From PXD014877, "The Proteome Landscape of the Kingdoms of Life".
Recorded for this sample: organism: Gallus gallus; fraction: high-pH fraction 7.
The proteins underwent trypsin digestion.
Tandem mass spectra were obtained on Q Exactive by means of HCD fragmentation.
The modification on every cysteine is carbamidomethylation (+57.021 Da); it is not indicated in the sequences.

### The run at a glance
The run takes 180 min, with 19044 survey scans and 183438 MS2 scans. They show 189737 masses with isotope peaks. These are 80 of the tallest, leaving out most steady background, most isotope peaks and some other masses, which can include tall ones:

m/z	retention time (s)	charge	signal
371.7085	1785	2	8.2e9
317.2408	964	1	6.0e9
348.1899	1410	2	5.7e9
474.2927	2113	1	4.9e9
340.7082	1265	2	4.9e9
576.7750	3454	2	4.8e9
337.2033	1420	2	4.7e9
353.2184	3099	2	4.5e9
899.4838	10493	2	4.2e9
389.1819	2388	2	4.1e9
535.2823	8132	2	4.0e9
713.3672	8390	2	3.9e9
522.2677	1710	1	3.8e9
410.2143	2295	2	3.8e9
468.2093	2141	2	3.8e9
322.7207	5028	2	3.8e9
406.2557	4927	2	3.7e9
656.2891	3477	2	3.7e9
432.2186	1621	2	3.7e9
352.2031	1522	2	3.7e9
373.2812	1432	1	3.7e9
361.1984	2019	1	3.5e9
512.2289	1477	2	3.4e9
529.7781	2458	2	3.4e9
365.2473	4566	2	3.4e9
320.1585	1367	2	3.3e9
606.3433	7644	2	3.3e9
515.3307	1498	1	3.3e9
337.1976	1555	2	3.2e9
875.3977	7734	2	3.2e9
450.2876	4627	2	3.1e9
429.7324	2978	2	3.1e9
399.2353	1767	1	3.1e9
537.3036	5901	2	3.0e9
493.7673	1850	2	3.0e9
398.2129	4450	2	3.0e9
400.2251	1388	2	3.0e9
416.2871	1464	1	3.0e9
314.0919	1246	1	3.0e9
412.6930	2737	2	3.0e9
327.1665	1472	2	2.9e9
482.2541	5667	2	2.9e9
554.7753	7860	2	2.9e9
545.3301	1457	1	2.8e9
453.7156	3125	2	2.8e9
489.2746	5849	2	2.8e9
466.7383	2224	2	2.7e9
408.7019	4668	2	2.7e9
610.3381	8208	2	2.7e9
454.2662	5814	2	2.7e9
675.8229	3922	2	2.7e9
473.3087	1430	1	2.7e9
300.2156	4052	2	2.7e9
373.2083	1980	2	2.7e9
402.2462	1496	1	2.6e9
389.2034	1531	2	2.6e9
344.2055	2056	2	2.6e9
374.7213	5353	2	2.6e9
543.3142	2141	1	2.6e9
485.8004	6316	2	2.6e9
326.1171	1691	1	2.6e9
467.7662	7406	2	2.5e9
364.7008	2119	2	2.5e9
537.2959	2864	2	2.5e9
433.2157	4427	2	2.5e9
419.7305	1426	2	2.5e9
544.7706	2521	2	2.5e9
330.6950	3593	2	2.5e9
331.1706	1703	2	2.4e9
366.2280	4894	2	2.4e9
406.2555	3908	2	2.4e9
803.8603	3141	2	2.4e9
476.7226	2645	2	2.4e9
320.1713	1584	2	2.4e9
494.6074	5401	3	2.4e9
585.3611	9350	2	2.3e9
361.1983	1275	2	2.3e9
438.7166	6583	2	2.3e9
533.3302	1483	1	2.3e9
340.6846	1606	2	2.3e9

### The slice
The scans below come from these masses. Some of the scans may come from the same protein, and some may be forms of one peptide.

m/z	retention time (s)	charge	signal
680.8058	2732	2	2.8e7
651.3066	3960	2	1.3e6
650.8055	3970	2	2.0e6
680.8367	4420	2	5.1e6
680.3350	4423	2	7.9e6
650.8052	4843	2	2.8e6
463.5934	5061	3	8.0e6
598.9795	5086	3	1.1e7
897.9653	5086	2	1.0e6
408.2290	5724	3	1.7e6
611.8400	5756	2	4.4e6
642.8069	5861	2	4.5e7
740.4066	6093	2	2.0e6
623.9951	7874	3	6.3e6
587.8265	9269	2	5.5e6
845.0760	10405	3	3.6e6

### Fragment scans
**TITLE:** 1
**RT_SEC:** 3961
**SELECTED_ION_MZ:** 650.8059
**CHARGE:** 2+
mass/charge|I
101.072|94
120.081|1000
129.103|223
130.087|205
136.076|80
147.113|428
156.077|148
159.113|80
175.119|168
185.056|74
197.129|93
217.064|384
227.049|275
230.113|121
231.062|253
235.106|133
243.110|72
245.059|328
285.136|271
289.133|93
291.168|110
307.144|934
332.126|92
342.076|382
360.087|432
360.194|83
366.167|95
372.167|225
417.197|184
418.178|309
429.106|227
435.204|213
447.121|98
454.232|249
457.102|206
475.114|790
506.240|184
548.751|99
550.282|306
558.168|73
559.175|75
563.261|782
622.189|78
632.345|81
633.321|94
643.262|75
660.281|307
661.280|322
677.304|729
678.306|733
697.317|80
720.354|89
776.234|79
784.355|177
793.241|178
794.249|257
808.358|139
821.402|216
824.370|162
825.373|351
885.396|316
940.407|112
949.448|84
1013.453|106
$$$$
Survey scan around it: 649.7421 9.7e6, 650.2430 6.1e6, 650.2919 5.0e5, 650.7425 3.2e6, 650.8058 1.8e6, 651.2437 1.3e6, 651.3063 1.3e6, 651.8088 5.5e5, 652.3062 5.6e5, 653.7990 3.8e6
Likeliest peptide: VSTQTSM(ox)PMFR
Probability: 98%
Competing matches: none
Fragment ions: 120.081 imm. F, 885.396 y7, 550.282 y4, 821.402 y7-CH4SO, 784.355 y6, 175.119 y1, 1013.453 y8, 548.751 y9-H2O^2, 101.072 imm. Q, 633.321 y5-CH4SO, 720.354 y6-CH4SO, 697.317 y5, 159.113 a2

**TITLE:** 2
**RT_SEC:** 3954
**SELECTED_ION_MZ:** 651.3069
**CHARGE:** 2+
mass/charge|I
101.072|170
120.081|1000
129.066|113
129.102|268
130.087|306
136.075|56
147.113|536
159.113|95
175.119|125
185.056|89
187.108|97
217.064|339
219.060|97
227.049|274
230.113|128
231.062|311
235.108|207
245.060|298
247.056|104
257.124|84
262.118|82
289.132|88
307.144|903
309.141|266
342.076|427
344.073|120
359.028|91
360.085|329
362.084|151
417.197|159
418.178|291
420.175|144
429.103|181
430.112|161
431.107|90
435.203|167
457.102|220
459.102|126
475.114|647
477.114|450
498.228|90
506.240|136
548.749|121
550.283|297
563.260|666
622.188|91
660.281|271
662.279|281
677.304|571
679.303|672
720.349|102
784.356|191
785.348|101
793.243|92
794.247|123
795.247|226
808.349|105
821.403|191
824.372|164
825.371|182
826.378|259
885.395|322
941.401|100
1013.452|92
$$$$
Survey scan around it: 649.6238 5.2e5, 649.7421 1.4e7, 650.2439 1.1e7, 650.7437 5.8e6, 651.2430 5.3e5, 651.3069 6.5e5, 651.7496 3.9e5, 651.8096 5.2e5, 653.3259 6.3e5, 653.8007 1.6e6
Likeliest peptide: VSTQTSM(ox)PMFR selected as M+1
Probability: 80%
Competing matches: none
Fragment ions: 120.081 imm. F, 885.395 y7, 550.283 y4, 821.403 y7-CH4SO, 784.356 y6, 101.072 imm. Q, 175.119 y1, 548.749 y9-H2O^2, 720.349 y6-CH4SO, 187.108 b2, 159.113 a2, 1013.452 y8, 498.228 y8-H2O^2

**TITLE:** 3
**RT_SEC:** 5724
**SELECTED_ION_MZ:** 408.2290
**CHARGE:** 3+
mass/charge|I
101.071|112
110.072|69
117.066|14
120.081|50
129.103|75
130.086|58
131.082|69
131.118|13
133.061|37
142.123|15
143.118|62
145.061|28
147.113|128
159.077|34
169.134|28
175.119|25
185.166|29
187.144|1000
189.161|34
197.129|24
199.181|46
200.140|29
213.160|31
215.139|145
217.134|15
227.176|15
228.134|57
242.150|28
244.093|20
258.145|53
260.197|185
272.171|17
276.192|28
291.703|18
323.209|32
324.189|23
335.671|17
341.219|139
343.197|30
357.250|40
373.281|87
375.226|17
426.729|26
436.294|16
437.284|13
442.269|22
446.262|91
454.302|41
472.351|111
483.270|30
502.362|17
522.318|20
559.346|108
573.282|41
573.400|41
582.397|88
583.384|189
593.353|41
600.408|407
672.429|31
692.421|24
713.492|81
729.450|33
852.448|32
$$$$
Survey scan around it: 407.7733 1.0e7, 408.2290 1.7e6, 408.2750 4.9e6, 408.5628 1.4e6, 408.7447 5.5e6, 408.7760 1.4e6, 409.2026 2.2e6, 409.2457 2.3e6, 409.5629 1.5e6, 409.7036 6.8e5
Likeliest peptide: SAVLCVAHLPR
Probability: 90%
Competing matches: none
Fragment ions: 110.072 imm. H, 131.082 a2, 258.145 b3, 593.353 y5, 159.077 b2, 852.448 y7, 483.270 y8^2, 426.729 y7^2, 175.119 y1, 692.421 y6, 522.318 y4, 272.171 y2

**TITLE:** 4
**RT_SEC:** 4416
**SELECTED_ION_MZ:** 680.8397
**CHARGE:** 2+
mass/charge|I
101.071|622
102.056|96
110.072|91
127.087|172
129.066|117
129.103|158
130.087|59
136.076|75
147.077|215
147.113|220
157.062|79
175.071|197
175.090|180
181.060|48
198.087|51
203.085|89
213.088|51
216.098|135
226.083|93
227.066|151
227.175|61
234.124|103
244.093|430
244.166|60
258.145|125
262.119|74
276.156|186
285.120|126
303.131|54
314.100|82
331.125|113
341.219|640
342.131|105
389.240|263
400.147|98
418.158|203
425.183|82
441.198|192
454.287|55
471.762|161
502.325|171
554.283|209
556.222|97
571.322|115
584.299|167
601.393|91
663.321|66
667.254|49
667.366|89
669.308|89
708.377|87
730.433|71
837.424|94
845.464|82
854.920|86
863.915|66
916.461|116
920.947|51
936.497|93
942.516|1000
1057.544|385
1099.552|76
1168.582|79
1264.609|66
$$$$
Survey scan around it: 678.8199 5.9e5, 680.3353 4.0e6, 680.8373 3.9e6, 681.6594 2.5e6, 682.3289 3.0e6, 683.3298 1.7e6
Likeliest peptide: SSQDPDEVIIEK selected as M+1
Probability: 99%
Competing matches: none
Fragment ions: 942.516 y8, 101.071 imm. Q, 244.093 internal QD, 1057.544 y9, 389.240 y3, 147.113 y1, 147.077 a2, 554.283 internal PDEVI, 418.158 b4, 175.071 b2, 441.198 internal PDEV, 276.156 y2, 502.325 y4, 584.299 y10-H2O^2, 471.762 y8^2, 129.103 y1-H2O, 216.098 internal SQ, 285.120 b3-H2O, 258.145 y2-H2O, 331.125 internal SQD, 342.131 internal PDE, 400.147 b4-H2O, 102.056 imm. E, 601.393 y5, 667.366 internal PDEVII, 845.464 y7, 1168.582 y10-NH3, 157.062 b2-H2O, 730.433 y6, 227.175 internal II, 130.087 y1-NH3, 303.131 b3, 198.087 internal SQ-H2O, 213.088 internal DP

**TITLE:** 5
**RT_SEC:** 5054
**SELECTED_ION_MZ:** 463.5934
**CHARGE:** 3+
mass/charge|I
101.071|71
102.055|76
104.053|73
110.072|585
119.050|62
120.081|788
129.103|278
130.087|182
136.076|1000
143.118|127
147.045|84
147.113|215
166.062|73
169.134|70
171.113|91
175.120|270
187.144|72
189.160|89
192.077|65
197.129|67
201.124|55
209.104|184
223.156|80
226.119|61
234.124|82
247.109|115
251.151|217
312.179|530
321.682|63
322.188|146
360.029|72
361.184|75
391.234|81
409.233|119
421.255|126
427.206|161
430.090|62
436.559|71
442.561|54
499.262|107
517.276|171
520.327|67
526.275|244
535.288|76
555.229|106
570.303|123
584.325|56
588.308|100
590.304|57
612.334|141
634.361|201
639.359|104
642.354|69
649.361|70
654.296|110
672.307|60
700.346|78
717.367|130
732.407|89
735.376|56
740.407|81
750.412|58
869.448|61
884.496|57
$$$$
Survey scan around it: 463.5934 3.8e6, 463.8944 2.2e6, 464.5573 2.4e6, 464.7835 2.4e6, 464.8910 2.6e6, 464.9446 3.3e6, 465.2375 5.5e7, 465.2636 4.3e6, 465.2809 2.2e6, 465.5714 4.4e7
Likeliest peptide: LHAVVETLVN(deam)HR
Probability: 99%
Competing matches: none
Fragment ions: 110.072 imm. H, 312.179 y2, 175.120 y1, 526.275 y4, 251.151 b2, 427.206 y3, 322.188 b3, 421.255 b4, 639.359 y5, 732.407 b7-H2O, 740.407 y6, 223.156 a2, 102.055 imm. E, 520.327 b5, 869.448 y7, 750.412 b7

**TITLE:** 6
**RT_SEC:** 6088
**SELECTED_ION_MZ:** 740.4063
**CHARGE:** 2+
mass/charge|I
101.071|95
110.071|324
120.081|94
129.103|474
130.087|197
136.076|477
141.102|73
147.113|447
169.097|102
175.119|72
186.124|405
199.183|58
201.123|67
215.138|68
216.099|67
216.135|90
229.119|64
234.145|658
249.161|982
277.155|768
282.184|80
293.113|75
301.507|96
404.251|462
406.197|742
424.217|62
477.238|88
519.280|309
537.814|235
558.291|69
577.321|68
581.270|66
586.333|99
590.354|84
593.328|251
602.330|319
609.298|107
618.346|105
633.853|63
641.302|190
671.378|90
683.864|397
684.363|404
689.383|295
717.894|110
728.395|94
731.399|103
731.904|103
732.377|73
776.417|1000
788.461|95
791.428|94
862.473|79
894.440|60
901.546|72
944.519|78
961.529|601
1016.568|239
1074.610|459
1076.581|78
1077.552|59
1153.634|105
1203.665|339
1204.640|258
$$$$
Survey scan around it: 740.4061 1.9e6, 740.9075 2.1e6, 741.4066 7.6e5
Likeliest peptide: no peptide assigned

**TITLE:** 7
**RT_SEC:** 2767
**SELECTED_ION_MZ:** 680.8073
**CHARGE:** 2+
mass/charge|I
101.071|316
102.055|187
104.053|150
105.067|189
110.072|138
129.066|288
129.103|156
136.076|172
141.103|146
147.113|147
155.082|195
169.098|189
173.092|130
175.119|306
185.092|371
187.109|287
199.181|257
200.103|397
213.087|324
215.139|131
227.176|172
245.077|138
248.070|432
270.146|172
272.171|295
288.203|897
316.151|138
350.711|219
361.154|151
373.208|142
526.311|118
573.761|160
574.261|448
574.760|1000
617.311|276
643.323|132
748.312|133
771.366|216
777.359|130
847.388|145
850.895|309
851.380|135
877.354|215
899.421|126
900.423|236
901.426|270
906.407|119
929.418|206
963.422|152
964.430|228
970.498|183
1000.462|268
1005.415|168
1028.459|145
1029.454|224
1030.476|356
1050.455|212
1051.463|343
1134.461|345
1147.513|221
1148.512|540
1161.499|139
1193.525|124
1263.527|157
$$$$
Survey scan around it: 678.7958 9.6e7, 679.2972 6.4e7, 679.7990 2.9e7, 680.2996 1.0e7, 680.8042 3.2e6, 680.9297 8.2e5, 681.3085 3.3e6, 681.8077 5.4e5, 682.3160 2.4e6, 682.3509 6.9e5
Likeliest peptide: GAAMEEEDLHTR selected as M+2
Probability: 80%
Competing matches: none
Fragment ions: 200.103 b3, 101.071 a2, 175.119 y1, 129.066 b2, 901.426 y7 2nd isotope, 900.423 y7 isotope, 1029.454 y8 isotope, 102.055 imm. E, 104.053 imm. M, 1028.459 y8, 110.072 imm. H, 899.421 y7, 526.311 y4

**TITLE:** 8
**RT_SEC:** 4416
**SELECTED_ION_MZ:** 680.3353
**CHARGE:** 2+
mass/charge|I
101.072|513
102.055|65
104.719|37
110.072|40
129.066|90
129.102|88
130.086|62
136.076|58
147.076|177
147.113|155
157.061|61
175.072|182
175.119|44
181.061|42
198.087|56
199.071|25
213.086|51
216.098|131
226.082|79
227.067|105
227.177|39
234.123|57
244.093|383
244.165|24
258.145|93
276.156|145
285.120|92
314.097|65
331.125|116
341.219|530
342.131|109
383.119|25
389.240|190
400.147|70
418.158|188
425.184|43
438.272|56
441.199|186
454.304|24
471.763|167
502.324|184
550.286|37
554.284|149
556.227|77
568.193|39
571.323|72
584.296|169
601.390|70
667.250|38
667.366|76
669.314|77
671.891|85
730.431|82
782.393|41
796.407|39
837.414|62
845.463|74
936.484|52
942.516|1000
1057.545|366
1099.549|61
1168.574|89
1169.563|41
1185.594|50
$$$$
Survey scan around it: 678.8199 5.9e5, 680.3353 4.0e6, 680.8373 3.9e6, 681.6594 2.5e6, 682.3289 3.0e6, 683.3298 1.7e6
Likeliest peptide: SSQDPDEVIIEK
Probability: 99%
Competing matches: none
Fragment ions: 942.516 y8, 101.072 imm. Q, 244.093 internal QD, 1057.545 y9, 389.240 y3, 418.158 b4, 441.199 internal PDEV, 502.324 y4, 175.072 b2, 147.076 a2, 584.296 y10-H2O^2, 471.763 y8^2, 147.113 y1, 554.284 internal PDEVI, 276.156 y2, 216.098 internal SQ, 331.125 internal SQD, 342.131 internal PDE, 258.145 y2-H2O, 285.120 b3-H2O, 1168.574 y10-NH3, 129.102 y1-H2O, 730.431 y6, 667.366 internal PDEVII, 845.463 y7, 601.390 y5, 400.147 b4-H2O, 102.055 imm. E, 130.086 y1-NH3, 157.061 b2-H2O, 198.087 internal SQ-H2O, 213.086 internal DP, 1185.594 y10, 227.177 internal II

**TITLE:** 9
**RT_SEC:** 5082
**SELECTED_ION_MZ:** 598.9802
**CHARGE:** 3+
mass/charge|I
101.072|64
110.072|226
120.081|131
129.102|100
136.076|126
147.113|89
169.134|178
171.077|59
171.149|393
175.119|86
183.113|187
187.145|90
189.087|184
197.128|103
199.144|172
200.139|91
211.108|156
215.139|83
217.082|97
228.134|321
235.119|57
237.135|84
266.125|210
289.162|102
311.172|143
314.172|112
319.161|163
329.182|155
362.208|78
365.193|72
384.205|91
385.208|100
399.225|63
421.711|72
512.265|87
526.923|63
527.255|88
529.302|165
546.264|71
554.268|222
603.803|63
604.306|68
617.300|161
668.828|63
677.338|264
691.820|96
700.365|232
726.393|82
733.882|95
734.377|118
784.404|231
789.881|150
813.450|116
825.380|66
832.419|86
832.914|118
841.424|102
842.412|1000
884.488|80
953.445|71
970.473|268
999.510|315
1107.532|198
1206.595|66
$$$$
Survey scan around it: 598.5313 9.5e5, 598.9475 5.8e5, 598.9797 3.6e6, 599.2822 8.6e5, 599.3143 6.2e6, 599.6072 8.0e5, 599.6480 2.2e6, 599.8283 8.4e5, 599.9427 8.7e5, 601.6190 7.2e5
Likeliest peptide: LNTLFVHQPQAQENR
Probability: 99%
Competing matches: none
Fragment ions: 842.412 y7, 228.134 b2, 970.473 y8, 677.338 y11^2, 784.404 y13^2, 110.072 imm. H, 554.268 y9^2, 266.125 internal HQ, 1107.532 y9, 617.300 y5, 211.108 b2-NH3, 329.182 b3, 311.172 b3-H2O, 120.081 imm. F, 734.377 y12^2 isotope, 832.914 y14-NH3^2, 197.128 internal TL-H2O, 289.162 y2, 841.424 y14^2, 733.882 y12^2, 200.139 a2, 384.205 internal FVH, 187.145 internal TL-CO, 512.265 internal FVHQ, 175.119 y1, 832.419 y14-H2O^2, 237.135 internal VH, 215.139 internal TL, 362.208 internal TLF, 365.193 internal VHQ, 421.711 y7^2, 546.264 y4, 953.445 y8-NH3, 604.306 y10^2 isotope, 825.380 y7-NH3, 1206.595 y10, 101.072 imm. Q, 603.803 y10^2, 668.828 y11-NH3^2

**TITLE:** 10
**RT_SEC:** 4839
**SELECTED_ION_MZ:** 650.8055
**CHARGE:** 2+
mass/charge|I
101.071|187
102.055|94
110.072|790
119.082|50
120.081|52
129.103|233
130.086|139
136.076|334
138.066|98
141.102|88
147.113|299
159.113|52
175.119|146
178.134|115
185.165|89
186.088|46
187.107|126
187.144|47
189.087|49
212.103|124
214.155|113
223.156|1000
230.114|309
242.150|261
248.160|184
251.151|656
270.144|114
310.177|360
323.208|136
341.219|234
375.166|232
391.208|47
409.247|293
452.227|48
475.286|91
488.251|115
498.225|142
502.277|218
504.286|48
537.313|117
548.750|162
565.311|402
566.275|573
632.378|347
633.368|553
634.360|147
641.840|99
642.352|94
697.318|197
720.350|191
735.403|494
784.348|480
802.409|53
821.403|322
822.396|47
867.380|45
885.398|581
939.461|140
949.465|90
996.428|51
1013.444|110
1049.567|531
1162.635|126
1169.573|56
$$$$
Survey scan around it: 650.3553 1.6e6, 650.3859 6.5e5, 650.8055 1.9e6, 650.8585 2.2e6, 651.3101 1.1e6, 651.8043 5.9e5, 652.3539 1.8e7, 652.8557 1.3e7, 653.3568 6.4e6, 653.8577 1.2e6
The same precursor as scan 1, but 15 min later. A modification may sit on another residue here, which would move the fragments between the two sites. Recurring here: scan 1's y1, y5, y6 and y7.
Likeliest peptide: VSTQTSMPM(ox)FR
Probability: 99%
Competing matches: none
Fragment ions: 885.398 y7, 566.275 y4, 784.348 y6, 502.277 y4-CH4SO, 697.318 y5, 720.350 y6-CH4SO, 101.071 imm. Q, 548.750 y9-H2O^2, 175.119 y1, 498.225 y8-H2O^2, 187.107 b2, 270.144 b3-H2O, 159.113 a2, 120.081 imm. F, 996.428 y8-NH3, 867.380 y7-H2O

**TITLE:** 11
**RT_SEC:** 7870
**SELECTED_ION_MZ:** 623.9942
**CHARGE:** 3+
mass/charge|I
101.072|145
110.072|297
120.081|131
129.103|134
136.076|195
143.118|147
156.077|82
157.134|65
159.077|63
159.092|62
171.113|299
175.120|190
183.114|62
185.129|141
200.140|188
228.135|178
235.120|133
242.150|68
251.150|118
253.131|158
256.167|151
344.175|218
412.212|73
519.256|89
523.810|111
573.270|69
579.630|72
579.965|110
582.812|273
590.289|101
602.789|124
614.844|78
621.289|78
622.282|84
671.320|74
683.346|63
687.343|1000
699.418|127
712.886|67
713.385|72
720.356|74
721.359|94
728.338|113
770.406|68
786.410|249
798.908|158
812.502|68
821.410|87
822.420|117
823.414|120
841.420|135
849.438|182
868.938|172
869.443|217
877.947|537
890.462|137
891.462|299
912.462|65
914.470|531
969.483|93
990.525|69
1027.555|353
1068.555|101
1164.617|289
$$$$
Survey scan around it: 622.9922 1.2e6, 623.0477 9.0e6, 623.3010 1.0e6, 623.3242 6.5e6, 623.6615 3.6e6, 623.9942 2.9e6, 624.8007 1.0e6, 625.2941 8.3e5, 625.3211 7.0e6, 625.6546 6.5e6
Likeliest peptide: IGTGDFIHIQVPASQER selected as M+2
Probability: 99%
Competing matches: none
Fragment ions: 687.343 y6, 877.947 y16^2, 914.470 y8, 1027.555 y9, 171.113 b2, 110.072 imm. H, 1164.617 y10, 582.812 y10^2, 786.410 y7, 344.175 y6^2, 869.443 y16-H2O^2 isotope, 175.120 y1, 200.140 internal QV-CO, 849.438 y15^2, 228.135 internal QV, 868.938 y16-H2O^2, 798.908 y14^2, 143.118 a2, 101.072 imm. Q, 841.420 b8, 120.081 imm. F, 823.414 b8-H2O, 251.150 internal IH, 590.289 y5, 519.256 y4, 412.212 b8-H2O^2, 713.385 y12^2 isotope, 573.270 b6-H2O, 242.150 internal IQ, 770.406 y13^2, 712.886 y12^2, 159.077 internal GT

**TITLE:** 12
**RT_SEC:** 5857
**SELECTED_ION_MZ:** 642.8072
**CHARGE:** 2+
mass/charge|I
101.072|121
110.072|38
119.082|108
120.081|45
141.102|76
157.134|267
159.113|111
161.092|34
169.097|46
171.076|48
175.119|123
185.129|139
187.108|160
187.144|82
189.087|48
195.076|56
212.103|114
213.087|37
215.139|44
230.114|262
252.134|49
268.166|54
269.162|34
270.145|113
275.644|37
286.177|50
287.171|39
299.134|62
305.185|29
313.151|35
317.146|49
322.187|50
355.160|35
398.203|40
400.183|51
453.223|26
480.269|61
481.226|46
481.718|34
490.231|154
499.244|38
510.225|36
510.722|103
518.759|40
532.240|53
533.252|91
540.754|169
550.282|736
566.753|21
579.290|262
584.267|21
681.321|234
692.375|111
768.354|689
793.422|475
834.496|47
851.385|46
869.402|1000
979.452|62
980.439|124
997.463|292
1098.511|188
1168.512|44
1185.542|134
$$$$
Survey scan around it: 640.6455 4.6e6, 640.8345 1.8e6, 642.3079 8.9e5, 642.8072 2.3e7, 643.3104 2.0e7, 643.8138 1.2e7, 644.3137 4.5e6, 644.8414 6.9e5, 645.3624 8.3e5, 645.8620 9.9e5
Against scan 10, the neutral mass is about 16.00 Da lighter. The peaks in common include that scan's b2 and y1. Moved by the same mass: scan 10's y4 to 550.282, y5 to 681.321, y6 to 768.354, y7 to 869.402.
Likeliest peptide: VSTQTSMPMFR
Probability: 99%
Competing matches: none
Fragment ions: 869.402 y7, 550.282 y4, 768.354 y6, 997.463 y8, 230.114 internal TQ, 681.321 y5, 1098.511 y9, 540.754 y9-H2O^2, 187.108 b2, 490.231 y8-H2O^2, 1185.542 y10, 980.439 y8-NH3, 175.119 y1, 101.072 imm. Q, 212.103 internal TQ-H2O, 270.145 b3-H2O, 159.113 a2, 533.252 y4-NH3, 979.452 y8-H2O, 299.134 internal STQ-H2O, 322.187 y2, 317.146 internal STQ, 189.087 internal ST, 171.076 internal ST-H2O, 169.097 b2-H2O, 851.385 y7-H2O, 120.081 imm. F, 1168.512 y10-NH3, 398.203 b4-H2O, 161.092 internal ST-CO, 453.223 y3, 584.267 y10-H2O^2

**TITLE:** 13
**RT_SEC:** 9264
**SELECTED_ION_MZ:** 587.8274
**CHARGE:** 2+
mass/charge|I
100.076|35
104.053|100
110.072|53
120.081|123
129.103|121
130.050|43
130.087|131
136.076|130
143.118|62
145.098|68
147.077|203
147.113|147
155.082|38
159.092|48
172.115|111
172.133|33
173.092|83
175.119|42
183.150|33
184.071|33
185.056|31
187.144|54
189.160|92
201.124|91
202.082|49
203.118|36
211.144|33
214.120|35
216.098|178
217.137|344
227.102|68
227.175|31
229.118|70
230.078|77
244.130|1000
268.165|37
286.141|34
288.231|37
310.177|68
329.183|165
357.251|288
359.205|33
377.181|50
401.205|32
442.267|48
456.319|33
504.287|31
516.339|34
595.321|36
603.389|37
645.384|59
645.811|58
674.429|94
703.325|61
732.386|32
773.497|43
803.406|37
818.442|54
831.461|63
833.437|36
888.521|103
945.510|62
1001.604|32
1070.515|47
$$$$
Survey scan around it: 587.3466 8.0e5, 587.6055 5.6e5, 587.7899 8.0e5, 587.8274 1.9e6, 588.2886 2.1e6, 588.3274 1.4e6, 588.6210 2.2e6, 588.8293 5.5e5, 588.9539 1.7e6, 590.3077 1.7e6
Likeliest peptide: TNLIVNYLPQ
Probability: 99%
Competing matches: none
Fragment ions: 244.130 y2, 147.077 y1, 216.098 b2, 329.183 b3, 136.076 imm. Y, 227.102 y2-NH3, 818.442 b7, 377.181 internal VNY, 442.267 b4, 130.050 y1-NH3

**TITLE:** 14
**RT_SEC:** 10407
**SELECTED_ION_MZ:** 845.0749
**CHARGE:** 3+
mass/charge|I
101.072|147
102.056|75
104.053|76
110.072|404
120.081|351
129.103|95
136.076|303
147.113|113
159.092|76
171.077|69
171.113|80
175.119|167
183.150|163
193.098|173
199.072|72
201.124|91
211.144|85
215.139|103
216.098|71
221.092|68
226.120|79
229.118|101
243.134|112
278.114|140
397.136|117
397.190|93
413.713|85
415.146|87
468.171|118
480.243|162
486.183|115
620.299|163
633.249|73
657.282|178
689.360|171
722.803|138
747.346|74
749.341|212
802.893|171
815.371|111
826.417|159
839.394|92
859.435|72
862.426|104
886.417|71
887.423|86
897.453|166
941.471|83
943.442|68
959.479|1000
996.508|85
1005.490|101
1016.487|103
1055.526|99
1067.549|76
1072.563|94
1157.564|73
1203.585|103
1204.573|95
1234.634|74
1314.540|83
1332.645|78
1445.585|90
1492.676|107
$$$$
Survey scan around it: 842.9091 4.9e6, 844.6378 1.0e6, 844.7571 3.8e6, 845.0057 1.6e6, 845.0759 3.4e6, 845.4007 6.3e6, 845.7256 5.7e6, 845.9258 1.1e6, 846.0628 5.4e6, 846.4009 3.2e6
Likeliest peptide: GYGFVEYLHEEAAAVAHSELQGR
Probability: 99%
Competing matches: none
Fragment ions: 110.072 imm. H, 120.081 imm. F, 136.076 imm. Y, 193.098 a2, 689.360 y6, 802.893 y15^2, 175.119 y1, 897.453 y8, 826.417 y7, 101.072 imm. Q, 278.114 b3, 1005.490 y18^2, 839.394 precursor-NH3^3, 413.713 y7^2, 102.056 imm. E, 859.435 y16^2, 221.092 b2

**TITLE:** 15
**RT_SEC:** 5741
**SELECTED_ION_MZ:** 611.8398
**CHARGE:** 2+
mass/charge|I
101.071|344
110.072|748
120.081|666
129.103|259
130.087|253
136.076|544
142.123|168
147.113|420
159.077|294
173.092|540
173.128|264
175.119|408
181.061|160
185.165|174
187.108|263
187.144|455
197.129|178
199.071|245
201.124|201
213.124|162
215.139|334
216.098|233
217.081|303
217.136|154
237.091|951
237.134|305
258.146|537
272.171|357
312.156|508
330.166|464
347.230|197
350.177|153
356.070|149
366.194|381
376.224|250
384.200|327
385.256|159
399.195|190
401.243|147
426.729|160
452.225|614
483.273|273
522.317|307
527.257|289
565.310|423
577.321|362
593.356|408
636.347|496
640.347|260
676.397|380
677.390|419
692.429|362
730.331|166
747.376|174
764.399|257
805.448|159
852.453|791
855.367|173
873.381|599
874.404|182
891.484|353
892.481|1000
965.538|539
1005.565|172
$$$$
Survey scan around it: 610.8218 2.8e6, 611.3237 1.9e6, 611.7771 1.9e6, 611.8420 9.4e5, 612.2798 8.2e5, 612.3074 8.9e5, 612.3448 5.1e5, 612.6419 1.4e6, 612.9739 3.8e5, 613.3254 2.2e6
Same neutral mass as scan 3, at another charge and at about the same time. Recurring here: scan 3's y1, y2, y4, y5, y6, y7, y7^2 and y8^2.
Likeliest peptide: SAVLCVAHLPR
Probability: 99%
Competing matches: none
Fragment ions: 852.453 y7, 110.072 imm. H, 965.538 y8, 258.146 b3, 175.119 y1, 593.356 y5, 692.429 y6, 272.171 y2, 522.317 y4, 159.077 b2, 483.273 y8^2, 426.729 y7^2, 385.256 y3

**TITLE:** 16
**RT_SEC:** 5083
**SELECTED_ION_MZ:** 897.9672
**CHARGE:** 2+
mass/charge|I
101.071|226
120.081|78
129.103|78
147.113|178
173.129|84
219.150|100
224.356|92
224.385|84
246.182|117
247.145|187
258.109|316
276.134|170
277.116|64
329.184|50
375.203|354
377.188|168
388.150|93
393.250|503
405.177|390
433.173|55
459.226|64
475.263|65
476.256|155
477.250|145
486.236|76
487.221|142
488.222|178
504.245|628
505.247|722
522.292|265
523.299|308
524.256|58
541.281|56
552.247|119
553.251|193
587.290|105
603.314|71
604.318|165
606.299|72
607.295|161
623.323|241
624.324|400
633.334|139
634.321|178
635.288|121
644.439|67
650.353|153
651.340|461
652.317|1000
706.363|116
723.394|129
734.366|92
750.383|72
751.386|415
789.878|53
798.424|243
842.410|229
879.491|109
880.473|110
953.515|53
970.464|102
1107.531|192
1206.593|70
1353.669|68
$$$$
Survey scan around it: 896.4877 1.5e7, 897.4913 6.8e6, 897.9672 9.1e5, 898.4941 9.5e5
Same neutral mass as scan 9, at another charge and at about the same time. Shared peaks include scan 9's b3, y7, y8, y9 and y10.
Likeliest peptide: LNTLFVHQPQAQENR
Probability: 90%
Competing matches: none
Fragment ions: 842.410 y7, 101.071 imm. Q, 1107.531 y9, 970.464 y8, 120.081 imm. F, 1206.593 y10, 1353.669 y11, 953.515 b8, 329.184 b3

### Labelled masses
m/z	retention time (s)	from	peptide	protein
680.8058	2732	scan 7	GAAMEEEDLHTR selected as M+2 (uncertain)	Ribonucleoprotein, PTB binding 1 (A0A8V0XCX2), if the peptide is right
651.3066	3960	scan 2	VSTQTSM(ox)PMFR selected as M+1 (uncertain)	SNX1, if the peptide is right
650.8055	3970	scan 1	VSTQTSM(ox)PMFR	SNX1
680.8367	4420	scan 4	SSQDPDEVIIEK selected as M+1	NPAT
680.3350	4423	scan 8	SSQDPDEVIIEK	NPAT
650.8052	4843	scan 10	VSTQTSMPM(ox)FR	SNX1
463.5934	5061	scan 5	LHAVVETLVN(deam)HR	SNX1
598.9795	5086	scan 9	LNTLFVHQPQAQENR	NPAT
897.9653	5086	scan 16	LNTLFVHQPQAQENR	NPAT
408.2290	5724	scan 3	SAVLCVAHLPR	Ribonucleoprotein, PTB binding 1 (A0A8V0XCX2)
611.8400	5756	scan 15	SAVLCVAHLPR	Ribonucleoprotein, PTB binding 1 (A0A8V0XCX2)
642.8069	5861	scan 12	VSTQTSMPMFR	SNX1
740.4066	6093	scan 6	not assigned	-
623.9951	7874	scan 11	IGTGDFIHIQVPASQER selected as M+2	NPAT
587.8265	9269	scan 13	TNLIVNYLPQ	ELAVL1 (or a close relative)
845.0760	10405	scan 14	GYGFVEYLHEEAAAVAHSELQGR	Ribonucleoprotein, PTB binding 1 (A0A8V0XCX2)

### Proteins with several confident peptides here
- Scans 1, 5, 10 and 12: 2 peptides of Sorting nexin-1 (SNX1, A0A1L1S0C5). These scans cover residues 159-169 and 318-329 of its 514 residues. Scan 2 may belong here too.
- Scans 3, 14 and 15: 2 peptides of Ribonucleoprotein, PTB binding 1 (LOC107050992, A0A8V0XCX2). These scans cover residues 174-184 and 217-239 of its 652 residues. Scan 7 may belong here too.
- Scans 4, 8, 9, 11 and 16: 3 peptides of Nuclear protein, coactivator of histone transcription (NPAT, A0A8V0XE31). These scans cover residues 171-202 and 235-246 of its 1465 residues.